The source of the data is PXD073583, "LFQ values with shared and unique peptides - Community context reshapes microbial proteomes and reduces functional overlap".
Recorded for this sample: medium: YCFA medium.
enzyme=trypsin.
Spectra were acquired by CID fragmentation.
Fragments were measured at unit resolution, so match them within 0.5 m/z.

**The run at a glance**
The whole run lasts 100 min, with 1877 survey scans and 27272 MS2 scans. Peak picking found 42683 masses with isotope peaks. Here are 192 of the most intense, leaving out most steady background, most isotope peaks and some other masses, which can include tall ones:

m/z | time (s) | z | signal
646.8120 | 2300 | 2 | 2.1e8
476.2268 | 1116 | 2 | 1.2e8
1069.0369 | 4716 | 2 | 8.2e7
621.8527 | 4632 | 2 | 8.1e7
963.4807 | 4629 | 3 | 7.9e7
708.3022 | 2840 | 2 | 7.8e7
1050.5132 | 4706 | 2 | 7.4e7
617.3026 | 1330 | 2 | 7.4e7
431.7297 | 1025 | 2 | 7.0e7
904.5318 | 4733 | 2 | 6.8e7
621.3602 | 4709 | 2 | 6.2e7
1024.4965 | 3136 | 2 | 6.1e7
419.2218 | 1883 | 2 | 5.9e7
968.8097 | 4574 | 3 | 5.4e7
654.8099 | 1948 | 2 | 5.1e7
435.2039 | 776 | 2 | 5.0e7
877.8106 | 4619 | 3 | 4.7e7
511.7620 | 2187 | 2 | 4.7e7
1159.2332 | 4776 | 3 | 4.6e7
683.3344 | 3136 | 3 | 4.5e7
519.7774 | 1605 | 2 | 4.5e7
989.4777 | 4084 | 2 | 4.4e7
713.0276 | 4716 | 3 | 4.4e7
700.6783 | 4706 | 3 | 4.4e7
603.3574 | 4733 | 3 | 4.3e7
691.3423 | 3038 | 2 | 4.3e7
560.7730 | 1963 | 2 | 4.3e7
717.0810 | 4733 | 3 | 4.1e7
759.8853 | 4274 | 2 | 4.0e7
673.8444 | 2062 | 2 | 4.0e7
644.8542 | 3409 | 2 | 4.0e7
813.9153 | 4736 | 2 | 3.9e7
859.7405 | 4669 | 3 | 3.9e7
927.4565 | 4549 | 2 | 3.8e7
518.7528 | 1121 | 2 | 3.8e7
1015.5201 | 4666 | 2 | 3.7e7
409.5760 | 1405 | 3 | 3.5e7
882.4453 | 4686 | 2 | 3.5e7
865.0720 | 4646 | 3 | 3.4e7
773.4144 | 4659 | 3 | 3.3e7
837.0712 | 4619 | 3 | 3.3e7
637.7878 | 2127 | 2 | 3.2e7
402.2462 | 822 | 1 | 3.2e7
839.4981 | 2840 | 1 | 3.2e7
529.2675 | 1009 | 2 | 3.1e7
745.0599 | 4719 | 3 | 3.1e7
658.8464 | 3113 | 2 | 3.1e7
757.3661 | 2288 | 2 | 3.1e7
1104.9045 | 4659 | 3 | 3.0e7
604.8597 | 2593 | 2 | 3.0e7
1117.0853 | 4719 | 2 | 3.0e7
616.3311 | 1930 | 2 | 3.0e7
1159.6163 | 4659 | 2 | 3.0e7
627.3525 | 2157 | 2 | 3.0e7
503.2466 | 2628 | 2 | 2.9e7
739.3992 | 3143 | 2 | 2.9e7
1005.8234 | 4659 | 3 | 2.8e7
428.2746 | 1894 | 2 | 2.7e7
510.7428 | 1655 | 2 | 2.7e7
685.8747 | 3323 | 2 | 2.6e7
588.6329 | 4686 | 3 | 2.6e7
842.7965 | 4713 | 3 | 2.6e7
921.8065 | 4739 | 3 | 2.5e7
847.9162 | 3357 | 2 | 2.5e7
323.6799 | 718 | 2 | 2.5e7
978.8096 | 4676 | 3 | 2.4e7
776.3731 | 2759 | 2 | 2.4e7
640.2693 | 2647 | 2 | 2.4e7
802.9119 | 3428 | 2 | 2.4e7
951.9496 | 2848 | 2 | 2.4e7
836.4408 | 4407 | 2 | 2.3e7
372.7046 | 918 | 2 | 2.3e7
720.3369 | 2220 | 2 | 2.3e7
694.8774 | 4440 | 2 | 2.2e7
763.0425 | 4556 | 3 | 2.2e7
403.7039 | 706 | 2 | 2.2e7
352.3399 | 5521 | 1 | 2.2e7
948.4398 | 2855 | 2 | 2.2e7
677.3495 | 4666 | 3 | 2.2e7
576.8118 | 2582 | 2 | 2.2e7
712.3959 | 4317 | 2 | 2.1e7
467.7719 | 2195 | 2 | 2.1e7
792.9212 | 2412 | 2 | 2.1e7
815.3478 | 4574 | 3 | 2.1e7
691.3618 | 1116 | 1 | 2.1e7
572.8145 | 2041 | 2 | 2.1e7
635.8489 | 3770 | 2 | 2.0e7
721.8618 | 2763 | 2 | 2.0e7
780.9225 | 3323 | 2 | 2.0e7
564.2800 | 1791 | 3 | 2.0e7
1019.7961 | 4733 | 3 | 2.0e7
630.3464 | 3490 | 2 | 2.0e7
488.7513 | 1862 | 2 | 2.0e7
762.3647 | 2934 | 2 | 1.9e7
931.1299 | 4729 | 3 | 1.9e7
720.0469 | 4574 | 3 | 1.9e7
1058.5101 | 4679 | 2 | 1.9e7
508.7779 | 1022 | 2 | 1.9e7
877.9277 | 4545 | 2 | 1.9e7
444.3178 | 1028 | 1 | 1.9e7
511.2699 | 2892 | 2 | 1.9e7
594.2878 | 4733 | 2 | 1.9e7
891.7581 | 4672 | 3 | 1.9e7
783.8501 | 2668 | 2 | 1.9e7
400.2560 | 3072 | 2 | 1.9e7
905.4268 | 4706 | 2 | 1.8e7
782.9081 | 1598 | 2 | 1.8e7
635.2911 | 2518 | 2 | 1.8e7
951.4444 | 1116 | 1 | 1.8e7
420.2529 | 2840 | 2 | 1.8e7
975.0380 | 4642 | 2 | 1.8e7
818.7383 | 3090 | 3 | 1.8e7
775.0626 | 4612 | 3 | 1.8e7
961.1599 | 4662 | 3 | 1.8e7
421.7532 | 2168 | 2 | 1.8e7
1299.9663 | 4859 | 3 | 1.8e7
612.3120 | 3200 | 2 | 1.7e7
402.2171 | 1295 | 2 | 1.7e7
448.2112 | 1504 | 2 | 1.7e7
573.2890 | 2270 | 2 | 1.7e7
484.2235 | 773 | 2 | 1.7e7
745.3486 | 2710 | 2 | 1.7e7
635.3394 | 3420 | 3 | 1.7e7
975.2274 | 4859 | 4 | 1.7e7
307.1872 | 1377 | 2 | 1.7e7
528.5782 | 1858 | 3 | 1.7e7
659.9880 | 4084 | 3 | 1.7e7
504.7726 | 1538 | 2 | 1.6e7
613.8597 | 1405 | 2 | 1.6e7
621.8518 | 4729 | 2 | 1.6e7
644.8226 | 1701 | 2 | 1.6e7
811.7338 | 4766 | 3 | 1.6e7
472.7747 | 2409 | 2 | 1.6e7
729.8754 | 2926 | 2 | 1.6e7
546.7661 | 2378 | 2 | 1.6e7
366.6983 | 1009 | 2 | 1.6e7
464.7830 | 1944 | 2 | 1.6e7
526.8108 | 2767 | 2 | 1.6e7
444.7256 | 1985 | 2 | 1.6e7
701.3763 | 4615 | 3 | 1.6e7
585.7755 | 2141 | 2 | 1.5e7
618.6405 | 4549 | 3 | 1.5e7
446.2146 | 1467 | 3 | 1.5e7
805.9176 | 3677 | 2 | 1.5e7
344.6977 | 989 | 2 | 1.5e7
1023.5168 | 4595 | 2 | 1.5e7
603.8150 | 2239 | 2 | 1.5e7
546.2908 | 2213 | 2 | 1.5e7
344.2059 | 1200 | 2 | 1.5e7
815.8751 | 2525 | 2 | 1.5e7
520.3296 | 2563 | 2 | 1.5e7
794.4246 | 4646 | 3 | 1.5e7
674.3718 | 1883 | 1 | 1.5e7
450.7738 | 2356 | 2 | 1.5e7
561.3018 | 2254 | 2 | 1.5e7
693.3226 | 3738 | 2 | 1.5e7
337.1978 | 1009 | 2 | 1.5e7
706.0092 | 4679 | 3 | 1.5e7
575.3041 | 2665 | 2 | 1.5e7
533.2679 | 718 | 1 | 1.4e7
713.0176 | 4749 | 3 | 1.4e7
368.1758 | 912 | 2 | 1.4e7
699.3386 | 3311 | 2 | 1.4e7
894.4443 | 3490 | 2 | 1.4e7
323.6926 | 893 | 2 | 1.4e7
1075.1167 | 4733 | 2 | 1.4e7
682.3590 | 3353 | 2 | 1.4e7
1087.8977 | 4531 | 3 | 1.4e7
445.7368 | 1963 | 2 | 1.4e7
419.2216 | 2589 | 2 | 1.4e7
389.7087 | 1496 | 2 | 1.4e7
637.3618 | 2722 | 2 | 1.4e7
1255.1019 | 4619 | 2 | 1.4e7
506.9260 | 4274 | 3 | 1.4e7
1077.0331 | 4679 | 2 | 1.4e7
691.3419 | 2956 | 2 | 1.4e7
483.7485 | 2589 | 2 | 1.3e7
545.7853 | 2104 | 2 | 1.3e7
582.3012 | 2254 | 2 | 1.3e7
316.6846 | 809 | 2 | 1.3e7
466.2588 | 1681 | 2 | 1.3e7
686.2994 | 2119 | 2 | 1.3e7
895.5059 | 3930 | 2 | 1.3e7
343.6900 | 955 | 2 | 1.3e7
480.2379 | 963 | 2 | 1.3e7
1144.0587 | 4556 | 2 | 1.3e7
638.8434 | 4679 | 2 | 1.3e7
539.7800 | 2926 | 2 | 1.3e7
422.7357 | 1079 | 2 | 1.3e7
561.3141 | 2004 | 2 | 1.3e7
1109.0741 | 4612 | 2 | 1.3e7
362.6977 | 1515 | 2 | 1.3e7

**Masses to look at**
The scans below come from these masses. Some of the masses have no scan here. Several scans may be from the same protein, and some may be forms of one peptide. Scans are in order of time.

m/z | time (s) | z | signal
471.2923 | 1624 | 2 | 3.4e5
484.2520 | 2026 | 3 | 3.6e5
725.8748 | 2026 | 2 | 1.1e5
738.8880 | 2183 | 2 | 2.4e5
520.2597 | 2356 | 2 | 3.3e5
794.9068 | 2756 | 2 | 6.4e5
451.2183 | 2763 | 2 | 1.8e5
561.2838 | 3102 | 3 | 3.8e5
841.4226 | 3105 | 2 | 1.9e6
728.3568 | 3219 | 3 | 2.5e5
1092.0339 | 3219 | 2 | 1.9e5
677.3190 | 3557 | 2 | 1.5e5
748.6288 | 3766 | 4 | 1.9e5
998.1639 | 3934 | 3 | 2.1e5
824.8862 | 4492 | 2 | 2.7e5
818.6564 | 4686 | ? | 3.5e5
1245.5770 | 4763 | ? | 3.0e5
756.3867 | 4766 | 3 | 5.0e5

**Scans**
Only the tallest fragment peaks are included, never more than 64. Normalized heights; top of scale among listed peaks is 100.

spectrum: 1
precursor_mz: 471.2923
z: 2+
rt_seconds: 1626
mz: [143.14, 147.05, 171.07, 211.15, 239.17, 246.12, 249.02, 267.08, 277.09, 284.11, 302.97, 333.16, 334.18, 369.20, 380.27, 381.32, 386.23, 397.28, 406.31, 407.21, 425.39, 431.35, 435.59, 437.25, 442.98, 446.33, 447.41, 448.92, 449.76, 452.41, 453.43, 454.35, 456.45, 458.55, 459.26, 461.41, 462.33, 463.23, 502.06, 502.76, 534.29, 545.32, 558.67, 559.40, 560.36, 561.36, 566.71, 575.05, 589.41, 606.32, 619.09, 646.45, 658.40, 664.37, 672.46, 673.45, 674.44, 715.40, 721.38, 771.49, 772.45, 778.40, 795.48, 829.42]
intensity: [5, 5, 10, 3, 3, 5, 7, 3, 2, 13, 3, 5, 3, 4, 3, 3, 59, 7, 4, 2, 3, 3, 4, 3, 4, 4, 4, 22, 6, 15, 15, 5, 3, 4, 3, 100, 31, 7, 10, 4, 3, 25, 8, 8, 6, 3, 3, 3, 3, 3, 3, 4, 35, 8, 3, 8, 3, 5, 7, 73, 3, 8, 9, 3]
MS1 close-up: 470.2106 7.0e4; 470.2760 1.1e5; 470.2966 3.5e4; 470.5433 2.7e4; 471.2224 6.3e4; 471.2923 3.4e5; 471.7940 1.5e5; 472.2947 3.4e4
Ions assigned: y(1) at 147.05, y(2) at 246.12, y(4) at 431.35, y(5) at 545.32, y(6) at 658.40, y(7) at 771.49, y(7)++ at 386.23, b(2) at 171.07, b(3) at 284.11, b(4) at 397.28, b(8) at 795.48, b(8)-NH3 at 778.40, a(2) at 143.14, y(7) isotope at 772.45
Leading candidate: AVLINQGVK
Chance of being right: 99%
Protein: Teichoic acid transport system ATP-binding protein (SAMN02745229_02742, A0A1M5ZVN3, Butyrivibrio fibrisolvens)

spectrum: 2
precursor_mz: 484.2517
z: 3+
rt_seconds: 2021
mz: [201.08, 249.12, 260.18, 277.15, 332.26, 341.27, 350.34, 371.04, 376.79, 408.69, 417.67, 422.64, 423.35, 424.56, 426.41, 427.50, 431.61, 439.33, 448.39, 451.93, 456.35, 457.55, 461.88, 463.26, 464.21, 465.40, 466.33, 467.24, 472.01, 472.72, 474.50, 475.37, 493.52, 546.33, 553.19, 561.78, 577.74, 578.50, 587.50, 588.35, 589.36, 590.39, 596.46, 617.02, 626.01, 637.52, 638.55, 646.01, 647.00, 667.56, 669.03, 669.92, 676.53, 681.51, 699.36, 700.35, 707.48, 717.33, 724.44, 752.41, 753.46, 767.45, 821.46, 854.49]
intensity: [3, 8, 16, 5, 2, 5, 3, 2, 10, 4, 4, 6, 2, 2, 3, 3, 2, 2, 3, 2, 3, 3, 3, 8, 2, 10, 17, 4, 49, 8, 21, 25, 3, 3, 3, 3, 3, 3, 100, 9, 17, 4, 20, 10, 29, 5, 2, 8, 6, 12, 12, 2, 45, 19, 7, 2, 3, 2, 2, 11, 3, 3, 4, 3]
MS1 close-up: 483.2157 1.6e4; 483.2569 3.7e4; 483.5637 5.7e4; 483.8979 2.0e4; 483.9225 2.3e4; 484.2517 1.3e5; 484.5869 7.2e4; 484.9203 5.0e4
Ions assigned: y(2) at 260.18, y(4) at 474.50, y(5) at 589.36, y(6) at 752.41, y(6)++ at 376.79, y(10)++ at 561.78, y(11)++ at 626.01, y(12)++ at 676.53, b(2) at 201.08, b(4) at 426.41, b(7) at 699.36, b(11)++ at 596.46, y(11)-H2O++ at 617.02, y(12)-H2O++ at 667.56, b(11)-H2O++ at 587.50, y(5) isotope at 590.39, b(7) isotope at 700.35, y(6) isotope at 753.46
Leading candidate: VTKPDGTYDVDLK
Chance of being right: 99%
Protein: Uncharacterized protein (SAMN02745229_03708, A0A1M6EC77, Butyrivibrio fibrisolvens)

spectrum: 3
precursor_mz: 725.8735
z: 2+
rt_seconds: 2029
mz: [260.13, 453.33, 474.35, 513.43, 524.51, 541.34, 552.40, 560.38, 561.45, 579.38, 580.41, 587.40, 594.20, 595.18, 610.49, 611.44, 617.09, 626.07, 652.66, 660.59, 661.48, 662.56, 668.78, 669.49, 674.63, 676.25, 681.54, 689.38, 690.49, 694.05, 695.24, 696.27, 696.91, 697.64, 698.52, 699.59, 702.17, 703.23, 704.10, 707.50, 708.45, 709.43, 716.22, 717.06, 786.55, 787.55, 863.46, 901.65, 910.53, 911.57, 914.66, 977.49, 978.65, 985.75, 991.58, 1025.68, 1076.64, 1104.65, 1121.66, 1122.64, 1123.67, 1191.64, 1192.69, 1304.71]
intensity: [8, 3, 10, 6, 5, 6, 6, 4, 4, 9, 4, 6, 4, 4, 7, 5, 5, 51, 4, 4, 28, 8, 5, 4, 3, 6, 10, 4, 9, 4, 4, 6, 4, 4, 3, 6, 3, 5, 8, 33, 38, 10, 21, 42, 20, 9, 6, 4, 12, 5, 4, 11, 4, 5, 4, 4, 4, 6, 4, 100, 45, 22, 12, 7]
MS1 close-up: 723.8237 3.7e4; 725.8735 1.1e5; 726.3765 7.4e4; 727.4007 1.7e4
Same neutral mass as scan 2, at another charge and at about the same time. The peaks in common include scan 2's y(2), y(4) and y(11)++.
Ions assigned: y(2) at 260.13, y(4) at 474.35, y(8) at 910.53, y(9) at 1025.68, y(10) at 1122.64, y(11)++ at 626.07, b(5) at 541.34, b(9) at 977.49, b(10) at 1076.64, b(11) at 1191.64, b(12) at 1304.71, y(10)-H2O at 1104.65, b(7)-H2O at 681.54, parent-H2O++ at 717.06, y(8) isotope at 911.57, b(9) isotope at 978.65, y(10) isotope at 1123.67, b(11) isotope at 1192.69
Leading candidate: VTKPDGTYDVDLK
Chance of being right: 99%
Protein: Uncharacterized protein (SAMN02745229_03708, A0A1M6EC77, Butyrivibrio fibrisolvens)

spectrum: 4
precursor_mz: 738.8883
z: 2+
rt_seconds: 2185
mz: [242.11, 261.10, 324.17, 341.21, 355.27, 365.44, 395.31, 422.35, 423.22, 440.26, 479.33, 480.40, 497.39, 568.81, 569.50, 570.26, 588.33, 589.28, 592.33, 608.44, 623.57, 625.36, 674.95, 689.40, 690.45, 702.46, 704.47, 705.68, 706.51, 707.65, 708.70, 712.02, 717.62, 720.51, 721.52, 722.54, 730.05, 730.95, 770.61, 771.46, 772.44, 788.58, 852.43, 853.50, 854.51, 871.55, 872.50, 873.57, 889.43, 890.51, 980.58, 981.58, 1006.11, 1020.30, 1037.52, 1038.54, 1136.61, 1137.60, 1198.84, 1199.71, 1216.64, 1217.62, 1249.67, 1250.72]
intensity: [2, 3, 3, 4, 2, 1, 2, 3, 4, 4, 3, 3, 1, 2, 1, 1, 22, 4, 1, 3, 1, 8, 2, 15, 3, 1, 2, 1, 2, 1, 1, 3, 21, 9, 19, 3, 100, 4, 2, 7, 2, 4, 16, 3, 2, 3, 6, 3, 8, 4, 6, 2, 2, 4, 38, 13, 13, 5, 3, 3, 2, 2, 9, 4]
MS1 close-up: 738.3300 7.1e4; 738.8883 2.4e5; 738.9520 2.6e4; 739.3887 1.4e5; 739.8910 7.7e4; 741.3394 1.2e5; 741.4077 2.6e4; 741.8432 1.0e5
Ions assigned: y(2) at 261.10, y(5) at 588.33, y(6) at 689.40, y(7) at 852.43, y(8) at 980.58, y(9) at 1037.52, y(10) at 1136.61, y(10)++ at 568.81, y(11) at 1249.67, b(3) at 341.21, b(4) at 440.26, b(6) at 625.36, b(7) at 788.58, b(8) at 889.43, b(11) at 1216.64, b(3)-NH3 at 324.17, b(4)-H2O at 422.35, b(4)-NH3 at 423.22, b(5)-H2O at 479.33, b(5)-NH3 at 480.40, b(6)-NH3 at 608.44, b(7)-NH3 at 771.46, b(8)-H2O at 871.55, b(8)-NH3 at 872.50, parent-H2O++ at 730.05, y(5) isotope at 589.28, y(6) isotope at 690.45, b(7)-NH3 isotope at 772.44, y(7) isotope at 853.50, b(8)-NH3 isotope at 873.57, b(8) isotope at 890.51, y(8) isotope at 981.58, y(9) isotope at 1038.54, y(10) isotope at 1137.60, b(11) isotope at 1217.62, y(11) isotope at 1250.72
Leading candidate: QVLVGQYTPTENK
Chance of being right: 99%
Protein: Teichoic acid transport system ATP-binding protein (SAMN02745229_02742, A0A1M5ZVN3, Butyrivibrio fibrisolvens)

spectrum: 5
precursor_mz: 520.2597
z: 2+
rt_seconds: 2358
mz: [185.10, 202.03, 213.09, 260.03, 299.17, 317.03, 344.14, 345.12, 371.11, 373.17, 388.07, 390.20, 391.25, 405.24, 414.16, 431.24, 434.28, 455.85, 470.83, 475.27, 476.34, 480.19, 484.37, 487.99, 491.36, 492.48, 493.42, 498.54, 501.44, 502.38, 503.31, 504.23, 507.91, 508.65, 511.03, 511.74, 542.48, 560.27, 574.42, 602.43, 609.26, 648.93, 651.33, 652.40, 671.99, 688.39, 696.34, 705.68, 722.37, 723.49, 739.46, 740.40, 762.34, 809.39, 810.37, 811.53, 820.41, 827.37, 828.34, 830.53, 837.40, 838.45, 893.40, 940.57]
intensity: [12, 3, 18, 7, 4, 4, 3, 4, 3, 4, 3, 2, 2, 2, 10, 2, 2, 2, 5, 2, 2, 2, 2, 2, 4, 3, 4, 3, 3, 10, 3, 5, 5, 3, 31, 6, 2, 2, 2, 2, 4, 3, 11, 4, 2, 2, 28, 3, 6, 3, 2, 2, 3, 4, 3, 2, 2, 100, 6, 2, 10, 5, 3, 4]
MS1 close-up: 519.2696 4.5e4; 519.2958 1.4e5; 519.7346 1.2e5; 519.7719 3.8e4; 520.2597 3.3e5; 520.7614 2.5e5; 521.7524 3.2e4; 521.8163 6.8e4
Ions assigned: y(5) at 609.26, y(6) at 696.34, y(7) at 827.37, y(7)++ at 414.16, y(8) at 940.57, b(2) at 213.09, b(3) at 344.14, b(4) at 431.24, b(5) at 560.27, b(8) at 893.40, y(7)-H2O at 809.39, a(2) at 185.10, parent-H2O++ at 511.03, y(7) isotope at 828.34
Leading candidate: VLMSEEGFK
Chance of being right: 95%
Protein: Uncharacterized protein (SAMN02745229_03708, A0A1M6EC77, Butyrivibrio fibrisolvens)

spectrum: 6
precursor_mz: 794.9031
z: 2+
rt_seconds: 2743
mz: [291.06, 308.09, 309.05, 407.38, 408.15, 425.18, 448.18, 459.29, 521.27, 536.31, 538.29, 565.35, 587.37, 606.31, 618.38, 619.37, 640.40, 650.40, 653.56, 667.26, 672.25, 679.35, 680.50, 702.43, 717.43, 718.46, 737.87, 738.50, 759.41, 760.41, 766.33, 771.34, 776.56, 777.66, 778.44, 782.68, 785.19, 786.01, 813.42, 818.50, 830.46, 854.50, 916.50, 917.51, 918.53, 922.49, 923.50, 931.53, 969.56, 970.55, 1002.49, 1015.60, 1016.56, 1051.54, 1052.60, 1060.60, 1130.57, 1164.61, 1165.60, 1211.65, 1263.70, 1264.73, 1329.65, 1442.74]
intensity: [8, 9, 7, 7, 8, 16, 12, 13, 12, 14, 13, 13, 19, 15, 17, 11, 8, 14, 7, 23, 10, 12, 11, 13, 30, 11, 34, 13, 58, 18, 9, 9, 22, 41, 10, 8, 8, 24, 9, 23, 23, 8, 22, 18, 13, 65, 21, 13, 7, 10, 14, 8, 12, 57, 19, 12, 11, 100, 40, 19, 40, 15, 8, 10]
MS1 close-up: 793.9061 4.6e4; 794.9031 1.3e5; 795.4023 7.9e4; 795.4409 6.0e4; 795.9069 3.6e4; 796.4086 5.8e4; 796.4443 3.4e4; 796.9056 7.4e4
Ions assigned: y(4) at 459.29, y(6) at 587.37, y(7) at 702.43, y(8) at 759.41, y(9) at 922.49, y(10) at 1051.54, y(11) at 1164.61, y(12) at 1263.70, y(14)++ at 737.87, b(4) at 425.18, b(5) at 538.29, b(6) at 667.26, b(7) at 830.46, b(9) at 1002.49, b(11) at 1130.57, b(13) at 1329.65, b(14) at 1442.74, b(3)-H2O at 308.09, b(4)-H2O at 407.38, b(4)-NH3 at 408.15, b(5)-NH3 at 521.27, b(6)-NH3 at 650.40, b(7)-NH3 at 813.42, parent-H2O++ at 786.01, y(8) isotope at 760.41, y(9) isotope at 923.50, y(10) isotope at 1052.60, y(11) isotope at 1165.60, y(12) isotope at 1264.73
Leading candidate: NPNVLEYGDGAAQIK
Chance of being right: 99%
Protein: Teichoic acid transport system ATP-binding protein (SAMN02745229_02742, A0A1M5ZVN3, Butyrivibrio fibrisolvens)

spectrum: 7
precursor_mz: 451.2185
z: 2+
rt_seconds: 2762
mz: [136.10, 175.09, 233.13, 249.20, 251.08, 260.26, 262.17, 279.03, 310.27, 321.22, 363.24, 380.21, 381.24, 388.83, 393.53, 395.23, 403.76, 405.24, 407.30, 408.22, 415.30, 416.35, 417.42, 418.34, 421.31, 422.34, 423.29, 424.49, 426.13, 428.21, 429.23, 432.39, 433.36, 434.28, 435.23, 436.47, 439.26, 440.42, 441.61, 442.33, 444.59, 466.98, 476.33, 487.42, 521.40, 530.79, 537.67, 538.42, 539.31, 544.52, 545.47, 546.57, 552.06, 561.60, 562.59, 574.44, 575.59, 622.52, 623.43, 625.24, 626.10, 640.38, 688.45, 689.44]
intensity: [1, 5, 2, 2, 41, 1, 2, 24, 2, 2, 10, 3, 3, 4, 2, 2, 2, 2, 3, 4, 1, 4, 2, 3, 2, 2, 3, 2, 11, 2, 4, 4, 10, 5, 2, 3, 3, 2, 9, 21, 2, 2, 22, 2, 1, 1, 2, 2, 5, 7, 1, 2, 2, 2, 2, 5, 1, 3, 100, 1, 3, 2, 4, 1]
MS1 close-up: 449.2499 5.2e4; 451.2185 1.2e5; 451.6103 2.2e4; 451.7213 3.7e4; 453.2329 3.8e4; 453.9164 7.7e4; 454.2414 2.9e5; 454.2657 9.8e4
Ions assigned: y(3) at 363.24, y(4) at 476.33, y(5) at 623.43, b(2) at 279.03, b(3) at 426.13, b(4) at 539.31, b(3)-H2O at 408.22, a(2) at 251.08, parent-H2O++ at 442.33
Leading candidate: DYFITDK
Chance of being right: 98%
Protein: Teichoic acid transport system ATP-binding protein (SAMN02745229_02742, A0A1M5ZVN3, Butyrivibrio fibrisolvens)

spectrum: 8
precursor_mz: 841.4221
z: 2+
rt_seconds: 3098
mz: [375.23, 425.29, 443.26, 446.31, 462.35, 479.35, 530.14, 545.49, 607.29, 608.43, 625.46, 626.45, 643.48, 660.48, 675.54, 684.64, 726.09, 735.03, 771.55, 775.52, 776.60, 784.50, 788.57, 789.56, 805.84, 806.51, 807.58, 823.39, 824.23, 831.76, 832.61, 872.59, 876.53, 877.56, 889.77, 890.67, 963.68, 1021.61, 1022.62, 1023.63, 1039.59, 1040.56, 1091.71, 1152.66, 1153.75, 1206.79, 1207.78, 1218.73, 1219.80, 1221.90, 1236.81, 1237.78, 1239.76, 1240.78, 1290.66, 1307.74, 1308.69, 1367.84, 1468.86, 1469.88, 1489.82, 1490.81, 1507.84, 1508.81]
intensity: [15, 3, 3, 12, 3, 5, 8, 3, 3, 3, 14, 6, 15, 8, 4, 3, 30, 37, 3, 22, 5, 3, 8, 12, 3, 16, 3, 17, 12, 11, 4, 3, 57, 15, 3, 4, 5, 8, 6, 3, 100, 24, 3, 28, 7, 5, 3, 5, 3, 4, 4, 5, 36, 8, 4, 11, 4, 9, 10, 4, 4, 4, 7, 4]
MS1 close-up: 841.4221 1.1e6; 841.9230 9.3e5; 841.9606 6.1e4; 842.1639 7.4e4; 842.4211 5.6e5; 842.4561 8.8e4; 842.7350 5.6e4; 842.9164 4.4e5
Ions assigned: y(3) at 375.23, y(4) at 446.31, y(5) at 545.49, y(6) at 660.48, y(7) at 775.52, y(8) at 876.53, y(9) at 1039.59, y(10) at 1152.66, y(11) at 1239.76, y(12) at 1367.84, y(12)++ at 684.64, y(13) at 1468.86, y(13)++ at 735.03, y(14)++ at 784.50, b(4) at 443.26, b(6) at 643.48, b(7) at 806.51, b(11) at 1236.81, b(12) at 1307.74, b(14) at 1507.84, y(9)-H2O at 1021.61, y(13)-H2O++ at 726.09, b(4)-H2O at 425.29, b(6)-H2O at 625.46, b(7)-H2O at 788.57, b(7)-NH3 at 789.56, b(8)-NH3 at 890.67, b(11)-H2O at 1218.73, b(12)-NH3 at 1290.66, b(14)-H2O at 1489.82, y(7) isotope at 776.60, b(7) isotope at 807.58, y(8) isotope at 877.56, y(9) isotope at 1040.56, y(10) isotope at 1153.75, b(11)-H2O isotope at 1219.80, y(11) isotope at 1240.78, b(12) isotope at 1308.69, y(13) isotope at 1469.88, b(14) isotope at 1508.81
Leading candidate: NVTQSLYTDDVASLR
Chance of being right: 99%
Protein: RND family efflux transporter, MFP subunit (SAMN02745229_03661, A0A1M6E4U2, Butyrivibrio fibrisolvens)

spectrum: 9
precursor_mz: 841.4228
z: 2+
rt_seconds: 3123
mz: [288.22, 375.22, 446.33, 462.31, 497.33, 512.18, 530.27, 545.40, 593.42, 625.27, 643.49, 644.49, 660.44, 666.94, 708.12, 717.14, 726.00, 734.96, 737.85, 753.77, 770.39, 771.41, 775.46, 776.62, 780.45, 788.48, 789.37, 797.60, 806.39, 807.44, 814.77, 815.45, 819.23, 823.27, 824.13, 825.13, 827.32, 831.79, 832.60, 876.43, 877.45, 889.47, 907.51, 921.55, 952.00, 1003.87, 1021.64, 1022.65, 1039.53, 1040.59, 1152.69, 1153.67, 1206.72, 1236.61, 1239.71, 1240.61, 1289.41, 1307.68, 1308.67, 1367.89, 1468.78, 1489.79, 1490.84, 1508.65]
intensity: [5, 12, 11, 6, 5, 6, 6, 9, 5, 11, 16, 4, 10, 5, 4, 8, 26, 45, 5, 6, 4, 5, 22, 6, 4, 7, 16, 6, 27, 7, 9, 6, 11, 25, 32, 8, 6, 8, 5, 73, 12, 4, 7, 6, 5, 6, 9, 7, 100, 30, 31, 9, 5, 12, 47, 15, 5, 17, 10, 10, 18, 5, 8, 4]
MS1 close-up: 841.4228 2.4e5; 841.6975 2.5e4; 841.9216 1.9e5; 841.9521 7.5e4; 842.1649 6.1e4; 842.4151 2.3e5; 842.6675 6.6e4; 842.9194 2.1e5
Same precursor as scan 8 and at about the same time. The peaks in common include scan 8's y(7), y(8), y(9), y(10), y(11), y(12), y(13) and y(13)++.
Ions assigned: y(2) at 288.22, y(3) at 375.22, y(4) at 446.33, y(5) at 545.40, y(6) at 660.44, y(7) at 775.46, y(8) at 876.43, y(9) at 1039.53, y(10) at 1152.69, y(11) at 1239.71, y(12) at 1367.89, y(13) at 1468.78, y(13)++ at 734.96, b(5) at 530.27, b(6) at 643.49, b(7) at 806.39, b(8) at 907.51, b(11) at 1236.61, b(12) at 1307.68, y(9)-H2O at 1021.64, y(13)-H2O++ at 726.00, b(6)-H2O at 625.27, b(7)-H2O at 788.48, b(7)-NH3 at 789.37, b(8)-H2O at 889.47, b(14)-H2O at 1489.79, b(14)-NH3 at 1490.84, b(6) isotope at 644.49, y(7) isotope at 776.62, b(7) isotope at 807.44, y(8) isotope at 877.45, y(9) isotope at 1040.59, y(10) isotope at 1153.67, y(11) isotope at 1240.61, b(12) isotope at 1308.67
Leading candidate: NVTQSLYTDDVASLR
Chance of being right: 99%
Protein: RND family efflux transporter, MFP subunit (SAMN02745229_03661, A0A1M6E4U2, Butyrivibrio fibrisolvens)

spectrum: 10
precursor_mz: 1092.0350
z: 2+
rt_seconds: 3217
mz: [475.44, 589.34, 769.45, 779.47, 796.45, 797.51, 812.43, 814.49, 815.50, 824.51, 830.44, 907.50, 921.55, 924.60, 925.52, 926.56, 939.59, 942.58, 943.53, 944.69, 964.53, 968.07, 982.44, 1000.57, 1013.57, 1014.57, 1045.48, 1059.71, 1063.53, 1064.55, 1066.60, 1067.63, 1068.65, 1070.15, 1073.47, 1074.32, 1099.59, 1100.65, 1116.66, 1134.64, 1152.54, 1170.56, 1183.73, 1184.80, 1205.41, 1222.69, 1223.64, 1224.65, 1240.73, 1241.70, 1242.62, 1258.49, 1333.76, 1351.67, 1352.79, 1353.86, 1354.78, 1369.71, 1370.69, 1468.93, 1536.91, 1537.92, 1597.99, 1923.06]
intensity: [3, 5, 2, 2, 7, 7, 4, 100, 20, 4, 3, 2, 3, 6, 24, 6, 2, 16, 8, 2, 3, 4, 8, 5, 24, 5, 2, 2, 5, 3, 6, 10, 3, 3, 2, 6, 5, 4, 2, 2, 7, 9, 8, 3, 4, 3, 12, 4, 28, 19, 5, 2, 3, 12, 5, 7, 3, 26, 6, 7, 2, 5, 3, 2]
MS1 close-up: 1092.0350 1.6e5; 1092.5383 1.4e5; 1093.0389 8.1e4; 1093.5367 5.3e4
Ions assigned: y(4) at 475.44, y(5) at 589.34, y(7) at 814.49, y(8) at 942.58, y(9) at 1013.57, y(11) at 1183.73, y(12) at 1240.73, y(13) at 1353.86, y(14) at 1468.93, y(15) at 1597.99, y(18)++ at 968.07, b(7) at 830.44, b(8) at 943.53, b(9) at 1000.57, b(10) at 1099.59, b(11) at 1170.56, b(13) at 1369.71, b(18) at 1923.06, y(7)-H2O at 796.45, y(7)-NH3 at 797.51, y(10)-H2O at 1066.60, y(10)-NH3 at 1067.63, y(12)-H2O at 1222.69, b(7)-H2O at 812.43, b(9)-H2O at 982.44, b(11)-H2O at 1152.54, b(12)-H2O at 1223.64, b(13)-H2O at 1351.67, b(8)-H2O or y(8)-NH3 at 925.52, y(7) isotope at 815.50, b(8) isotope at 944.69, y(9) isotope at 1014.57, y(10)-NH3 isotope at 1068.65, b(10) isotope at 1100.65, y(11) isotope at 1184.80, y(13) isotope at 1354.78, b(13) isotope at 1370.69
Leading candidate: TFSSYEDLGVAAQPQNTLNK
Chance of being right: 99%
Protein: Uncharacterized protein (SAMN02745229_03708, A0A1M6EC77, Butyrivibrio fibrisolvens)

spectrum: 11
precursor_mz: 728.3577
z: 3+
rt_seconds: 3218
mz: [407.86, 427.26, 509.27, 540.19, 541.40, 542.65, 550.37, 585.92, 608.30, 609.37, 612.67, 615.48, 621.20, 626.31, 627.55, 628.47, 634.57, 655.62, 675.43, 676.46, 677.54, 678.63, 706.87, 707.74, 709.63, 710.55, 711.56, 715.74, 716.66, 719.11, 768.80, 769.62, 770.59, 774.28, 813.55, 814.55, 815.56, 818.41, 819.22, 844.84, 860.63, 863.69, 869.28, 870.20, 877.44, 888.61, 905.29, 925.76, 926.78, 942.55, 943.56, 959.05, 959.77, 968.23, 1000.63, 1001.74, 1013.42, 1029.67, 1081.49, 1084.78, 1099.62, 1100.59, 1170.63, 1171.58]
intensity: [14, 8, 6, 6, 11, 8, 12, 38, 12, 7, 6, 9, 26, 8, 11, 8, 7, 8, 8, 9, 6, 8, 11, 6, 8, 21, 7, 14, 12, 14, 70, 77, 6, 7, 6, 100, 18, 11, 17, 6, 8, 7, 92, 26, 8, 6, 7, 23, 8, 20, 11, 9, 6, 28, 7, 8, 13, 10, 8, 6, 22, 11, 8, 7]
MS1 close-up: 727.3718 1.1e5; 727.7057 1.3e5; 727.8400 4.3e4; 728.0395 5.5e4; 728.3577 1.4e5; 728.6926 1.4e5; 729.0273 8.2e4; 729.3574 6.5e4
Same neutral mass as scan 10, in a different charge state and at about the same time. Shared peaks include scan 10's b(9), b(10), b(11), y(7), y(8), y(9) and y(18)++.
Ions assigned: y(7) at 814.55, y(7)++ at 407.86, y(8) at 942.55, y(9) at 1013.42, y(10) at 1084.78, y(18)++ at 968.23, b(9) at 1000.63, b(10) at 1099.62, b(10)++ at 550.37, b(11) at 1170.63, b(11)++ at 585.92, y(18)-H2O++ at 959.05, b(10)-H2O++ at 541.40, b(13)-H2O++ at 676.46, y(12)++ or b(12)++ at 621.20, y(7) isotope at 815.56, b(10) isotope at 1100.59, b(11) isotope at 1171.58
Leading candidate: TFSSYEDLGVAAQPQNTLNK
Chance of being right: 99%
Protein: Uncharacterized protein (SAMN02745229_03708, A0A1M6EC77, Butyrivibrio fibrisolvens)

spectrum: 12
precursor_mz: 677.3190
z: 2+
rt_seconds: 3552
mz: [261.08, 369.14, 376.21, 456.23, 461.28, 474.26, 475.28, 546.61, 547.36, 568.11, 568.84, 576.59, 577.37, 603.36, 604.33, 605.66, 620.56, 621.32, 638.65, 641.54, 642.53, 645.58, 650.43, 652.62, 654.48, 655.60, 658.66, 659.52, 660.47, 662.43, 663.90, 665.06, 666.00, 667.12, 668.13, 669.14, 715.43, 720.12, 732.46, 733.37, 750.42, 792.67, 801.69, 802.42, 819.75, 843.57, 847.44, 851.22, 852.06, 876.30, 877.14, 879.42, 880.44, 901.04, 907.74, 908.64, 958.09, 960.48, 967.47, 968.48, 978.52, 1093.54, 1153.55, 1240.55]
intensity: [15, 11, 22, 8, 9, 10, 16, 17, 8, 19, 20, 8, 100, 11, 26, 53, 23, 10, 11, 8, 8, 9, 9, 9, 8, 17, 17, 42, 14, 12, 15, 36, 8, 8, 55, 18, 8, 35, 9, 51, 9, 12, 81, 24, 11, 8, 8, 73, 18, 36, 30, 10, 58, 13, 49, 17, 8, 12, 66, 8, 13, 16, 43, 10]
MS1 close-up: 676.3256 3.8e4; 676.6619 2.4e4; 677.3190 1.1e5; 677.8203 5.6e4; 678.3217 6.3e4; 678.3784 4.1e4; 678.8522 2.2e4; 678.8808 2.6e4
Ions assigned: y(2) at 261.08, y(3) at 376.21, y(4) at 475.28, y(5) at 604.33, y(6) at 733.37, y(7) at 880.44, y(8) at 967.47, y(9) at 1153.55, y(9)++ at 577.37, y(10) at 1240.55, b(4) at 474.26, b(6) at 750.42, b(7) at 879.42, b(8) at 978.52, b(9) at 1093.54, b(3)-H2O at 369.14, b(4)-H2O at 456.23, b(5)-H2O at 603.36, b(8)-H2O at 960.48, parent-H2O++ at 668.13, y(8) isotope at 968.48
Leading candidate: LSWSFEEVDNK
Chance of being right: 99%
Protein: Glutamate dehydrogenase (SAMN02745229_00606, A0A1M5TS11, Butyrivibrio fibrisolvens)

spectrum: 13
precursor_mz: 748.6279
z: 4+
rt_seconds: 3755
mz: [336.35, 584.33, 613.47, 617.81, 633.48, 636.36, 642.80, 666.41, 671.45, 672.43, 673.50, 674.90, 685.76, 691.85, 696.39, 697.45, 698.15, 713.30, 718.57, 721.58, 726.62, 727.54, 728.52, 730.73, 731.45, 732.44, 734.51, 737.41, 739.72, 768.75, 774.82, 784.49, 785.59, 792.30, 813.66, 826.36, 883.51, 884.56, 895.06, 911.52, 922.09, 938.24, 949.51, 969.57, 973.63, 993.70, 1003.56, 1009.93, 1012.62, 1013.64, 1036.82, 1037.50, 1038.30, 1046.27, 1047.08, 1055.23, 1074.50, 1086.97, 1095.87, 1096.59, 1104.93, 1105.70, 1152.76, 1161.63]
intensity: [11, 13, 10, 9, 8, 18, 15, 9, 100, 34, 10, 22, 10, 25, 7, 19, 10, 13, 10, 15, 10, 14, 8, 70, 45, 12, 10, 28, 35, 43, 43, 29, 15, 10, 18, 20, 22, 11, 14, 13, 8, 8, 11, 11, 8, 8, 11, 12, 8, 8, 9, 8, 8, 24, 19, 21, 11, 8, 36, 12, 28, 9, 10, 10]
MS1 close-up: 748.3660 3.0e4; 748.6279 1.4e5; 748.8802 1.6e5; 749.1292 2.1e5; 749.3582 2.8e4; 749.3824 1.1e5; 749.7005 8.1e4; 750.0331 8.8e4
Ions assigned: y(7) at 671.45, y(7)++ at 336.35, y(8) at 784.49, y(9) at 883.51, y(10) at 1012.62, y(16)++ at 813.66, y(20)++ at 993.70, y(26)+++ at 922.09, b(11)++ at 633.48, b(19)++ at 1055.23, y(7) isotope at 672.43, y(8) isotope at 785.59, y(9) isotope at 884.56
Leading candidate: DIQTYHTFTGTTEPVNSSEVIPAVTGVK
Chance of being right: 90%
Protein: RND family efflux transporter, MFP subunit (SAMN02745229_03661, A0A1M6E4U2, Butyrivibrio fibrisolvens)

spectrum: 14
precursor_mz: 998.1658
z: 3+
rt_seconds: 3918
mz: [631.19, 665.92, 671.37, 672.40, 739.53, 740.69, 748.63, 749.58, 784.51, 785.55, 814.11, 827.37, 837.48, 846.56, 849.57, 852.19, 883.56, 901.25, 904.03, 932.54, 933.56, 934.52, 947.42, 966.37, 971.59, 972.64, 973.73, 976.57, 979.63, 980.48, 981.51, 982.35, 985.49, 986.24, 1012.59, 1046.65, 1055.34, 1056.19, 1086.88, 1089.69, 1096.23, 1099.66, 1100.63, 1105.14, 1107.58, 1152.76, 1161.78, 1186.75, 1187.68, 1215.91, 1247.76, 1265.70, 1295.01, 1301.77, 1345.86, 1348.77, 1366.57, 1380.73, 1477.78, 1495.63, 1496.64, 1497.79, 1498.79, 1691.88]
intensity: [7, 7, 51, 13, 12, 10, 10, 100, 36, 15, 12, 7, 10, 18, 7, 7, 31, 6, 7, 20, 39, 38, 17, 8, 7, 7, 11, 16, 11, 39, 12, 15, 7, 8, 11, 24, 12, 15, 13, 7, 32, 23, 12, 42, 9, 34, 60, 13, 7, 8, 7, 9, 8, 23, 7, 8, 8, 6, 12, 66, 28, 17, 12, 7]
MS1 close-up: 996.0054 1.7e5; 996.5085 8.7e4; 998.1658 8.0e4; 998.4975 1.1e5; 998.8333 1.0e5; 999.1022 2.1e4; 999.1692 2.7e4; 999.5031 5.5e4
Relative to scan 13, the neutral mass is about 0.99 Da heavier. The peaks in common include scan 13's b(19)++, y(7), y(8), y(9), y(10) and y(16)++.
Ions assigned: y(7) at 671.37, y(8) at 784.51, y(9) at 883.56, y(10) at 1012.59, y(11) at 1099.66, y(13) at 1301.77, y(15)++ at 749.58, y(16)++ at 814.11, b(9) at 1107.58, b(11) at 1265.70, b(12) at 1366.57, b(13) at 1495.63, b(13)++ at 748.63, b(15) at 1691.88, b(15)++ at 846.56, b(16)++ at 904.03, b(17)++ at 947.42, b(19)++ at 1055.34, b(20)++ at 1105.14, b(21)++ at 1161.78, b(24)++ at 1295.01, b(25)++ at 1345.86, b(15)-H2O++ at 837.48, b(19)-H2O++ at 1046.65, b(20)-H2O++ at 1096.23, b(21)-H2O++ at 1152.76, y(12) or y(23)++ at 1186.75, y(7) isotope at 672.40, y(8) isotope at 785.55, y(11) isotope at 1100.63, b(13) isotope at 1496.64
Leading candidate: DIQTYHTFTGTTEPVN(deam)SSEVIPAVTGVK
Chance of being right: 85%
Protein: RND family efflux transporter, MFP subunit (SAMN02745229_03661, A0A1M6E4U2, Butyrivibrio fibrisolvens)

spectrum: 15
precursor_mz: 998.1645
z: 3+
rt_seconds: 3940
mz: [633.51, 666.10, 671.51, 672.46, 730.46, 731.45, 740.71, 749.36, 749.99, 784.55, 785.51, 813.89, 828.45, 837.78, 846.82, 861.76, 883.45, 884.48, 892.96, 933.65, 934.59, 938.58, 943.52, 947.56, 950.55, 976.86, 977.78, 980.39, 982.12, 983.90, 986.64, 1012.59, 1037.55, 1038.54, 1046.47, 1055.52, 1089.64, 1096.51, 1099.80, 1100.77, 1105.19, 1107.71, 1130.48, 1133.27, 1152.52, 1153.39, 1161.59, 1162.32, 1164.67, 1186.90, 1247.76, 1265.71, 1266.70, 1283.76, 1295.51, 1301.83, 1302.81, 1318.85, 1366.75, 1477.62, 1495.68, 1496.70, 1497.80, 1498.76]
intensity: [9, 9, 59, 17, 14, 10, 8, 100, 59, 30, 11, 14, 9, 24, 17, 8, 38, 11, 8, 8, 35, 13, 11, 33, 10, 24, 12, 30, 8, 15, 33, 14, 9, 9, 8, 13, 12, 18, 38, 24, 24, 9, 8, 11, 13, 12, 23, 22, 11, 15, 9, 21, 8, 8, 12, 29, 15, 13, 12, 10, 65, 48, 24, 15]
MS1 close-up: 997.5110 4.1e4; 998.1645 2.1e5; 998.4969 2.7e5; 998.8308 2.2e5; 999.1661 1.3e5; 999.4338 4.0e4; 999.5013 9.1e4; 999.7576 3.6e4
Same precursor as scan 14 and at about the same time. Recurring here: scan 14's y(7), y(8), y(9), y(10), y(11), y(13), y(15)++ and y(16)++.
Ions assigned: y(7) at 671.51, y(8) at 784.55, y(9) at 883.45, y(10) at 1012.59, y(11) at 1099.80, y(13) at 1301.83, y(15)++ at 749.36, y(16)++ at 813.89, y(19)++ at 943.52, y(25)++ at 1318.85, b(9) at 1107.71, b(10) at 1164.67, b(11) at 1265.71, b(11)++ at 633.51, b(12) at 1366.75, b(13) at 1495.68, b(15)++ at 846.82, b(17)++ at 947.56, b(19)++ at 1055.52, b(20)++ at 1105.19, b(21)++ at 1161.59, b(24)++ at 1295.51, y(13)-H2O at 1283.76, b(9)-H2O at 1089.64, b(11)-H2O at 1247.76, b(18)-H2O++ at 982.12, b(19)-H2O++ at 1046.47, y(12) or y(23)++ at 1186.90, y(7) isotope at 672.46, y(8) isotope at 785.51, y(9) isotope at 884.48, y(11) isotope at 1100.77, b(11) isotope at 1266.70, y(13) isotope at 1302.81, b(13) isotope at 1496.70
Leading candidate: DIQTYHTFTGTTEPVN(deam)SSEVIPAVTGVK
Chance of being right: 95%
Protein: RND family efflux transporter, MFP subunit (SAMN02745229_03661, A0A1M6E4U2, Butyrivibrio fibrisolvens)

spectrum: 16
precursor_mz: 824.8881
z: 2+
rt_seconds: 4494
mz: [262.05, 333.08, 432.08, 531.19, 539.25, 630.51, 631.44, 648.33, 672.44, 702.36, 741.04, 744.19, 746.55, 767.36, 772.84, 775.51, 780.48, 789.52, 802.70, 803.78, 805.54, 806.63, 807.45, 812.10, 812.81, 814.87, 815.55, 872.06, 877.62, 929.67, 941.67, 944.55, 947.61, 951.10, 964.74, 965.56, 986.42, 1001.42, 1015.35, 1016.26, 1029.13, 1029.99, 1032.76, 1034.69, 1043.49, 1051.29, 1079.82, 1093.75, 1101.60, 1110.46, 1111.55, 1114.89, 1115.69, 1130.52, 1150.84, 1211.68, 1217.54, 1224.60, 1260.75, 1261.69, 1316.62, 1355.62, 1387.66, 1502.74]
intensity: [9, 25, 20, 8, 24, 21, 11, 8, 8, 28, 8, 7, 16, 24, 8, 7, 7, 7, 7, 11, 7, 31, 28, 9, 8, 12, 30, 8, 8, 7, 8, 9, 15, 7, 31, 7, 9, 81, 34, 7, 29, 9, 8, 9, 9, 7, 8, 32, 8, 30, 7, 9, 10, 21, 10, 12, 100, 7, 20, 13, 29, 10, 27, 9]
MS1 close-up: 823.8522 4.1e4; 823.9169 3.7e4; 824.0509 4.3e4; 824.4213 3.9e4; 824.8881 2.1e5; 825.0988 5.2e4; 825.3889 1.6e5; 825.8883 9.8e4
Ions assigned: y(4) at 539.25, y(5) at 702.36, y(7) at 944.55, y(8) at 1001.42, y(9) at 1130.52, y(10) at 1217.54, y(11) at 1316.62, y(12) at 1387.66, b(2) at 262.05, b(3) at 333.08, b(4) at 432.08, b(6) at 648.33, b(10) at 1110.46, b(11) at 1224.60, b(12) at 1355.62, b(13) at 1502.74, b(10) isotope at 1111.55
Leading candidate: NFAVSEGELYNMFK
Chance of being right: 99%
Protein: Uncharacterized protein (SAMN02745229_03708, A0A1M6EC77, Butyrivibrio fibrisolvens)

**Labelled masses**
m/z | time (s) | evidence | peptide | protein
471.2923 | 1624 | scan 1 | AVLINQGVK | Teichoic acid transport system ATP-binding protein (A0A1M5ZVN3)
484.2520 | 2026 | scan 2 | VTKPDGTYDVDLK | Uncharacterized protein (A0A1M6EC77)
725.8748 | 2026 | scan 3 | VTKPDGTYDVDLK | Uncharacterized protein (A0A1M6EC77)
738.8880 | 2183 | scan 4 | QVLVGQYTPTENK | Teichoic acid transport system ATP-binding protein (A0A1M5ZVN3)
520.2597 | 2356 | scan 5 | VLMSEEGFK | Uncharacterized protein (A0A1M6EC77)
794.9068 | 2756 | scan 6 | NPNVLEYGDGAAQIK | Teichoic acid transport system ATP-binding protein (A0A1M5ZVN3)
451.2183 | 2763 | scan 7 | DYFITDK | Teichoic acid transport system ATP-binding protein (A0A1M5ZVN3)
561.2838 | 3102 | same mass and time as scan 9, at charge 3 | NVTQSLYTDDVASLR | RND family efflux transporter, MFP subunit (A0A1M6E4U2)
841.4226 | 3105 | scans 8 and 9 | NVTQSLYTDDVASLR | RND family efflux transporter, MFP subunit (A0A1M6E4U2)
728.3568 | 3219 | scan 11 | TFSSYEDLGVAAQPQNTLNK | Uncharacterized protein (A0A1M6EC77)
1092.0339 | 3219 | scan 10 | TFSSYEDLGVAAQPQNTLNK | Uncharacterized protein (A0A1M6EC77)
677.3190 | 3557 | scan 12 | LSWSFEEVDNK | Glutamate dehydrogenase (A0A1M5TS11)
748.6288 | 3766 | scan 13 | DIQTYHTFTGTTEPVNSSEVIPAVTGVK | RND family efflux transporter, MFP subunit (A0A1M6E4U2)
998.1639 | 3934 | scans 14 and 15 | DIQTYHTFTGTTEPVN(deam)SSEVIPAVTGVK | RND family efflux transporter, MFP subunit (A0A1M6E4U2)
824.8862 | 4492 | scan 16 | NFAVSEGELYNMFK | Uncharacterized protein (A0A1M6EC77)
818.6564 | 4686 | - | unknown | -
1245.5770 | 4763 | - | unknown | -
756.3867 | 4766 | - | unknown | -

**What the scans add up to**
- Scans 1, 4, 6 and 7: 4 peptides of Teichoic acid transport system ATP-binding protein (SAMN02745229_02742, A0A1M5ZVN3, Butyrivibrio fibrisolvens). These scans cover residues 220-228, 243-255 and 310-331 of its 457 residues.
- Scans 2, 3, 5, 10, 11 and 16: 4 peptides of Uncharacterized protein (SAMN02745229_03708, A0A1M6EC77, Butyrivibrio fibrisolvens). These scans cover residues 119-127 and 194-240 of its 407 residues.
- Scans 8, 9, 13, 14 and 15: 2 peptides of RND family efflux transporter, MFP subunit (SAMN02745229_03661, A0A1M6E4U2, Butyrivibrio fibrisolvens). These scans cover residues 36-78 of its 534 residues.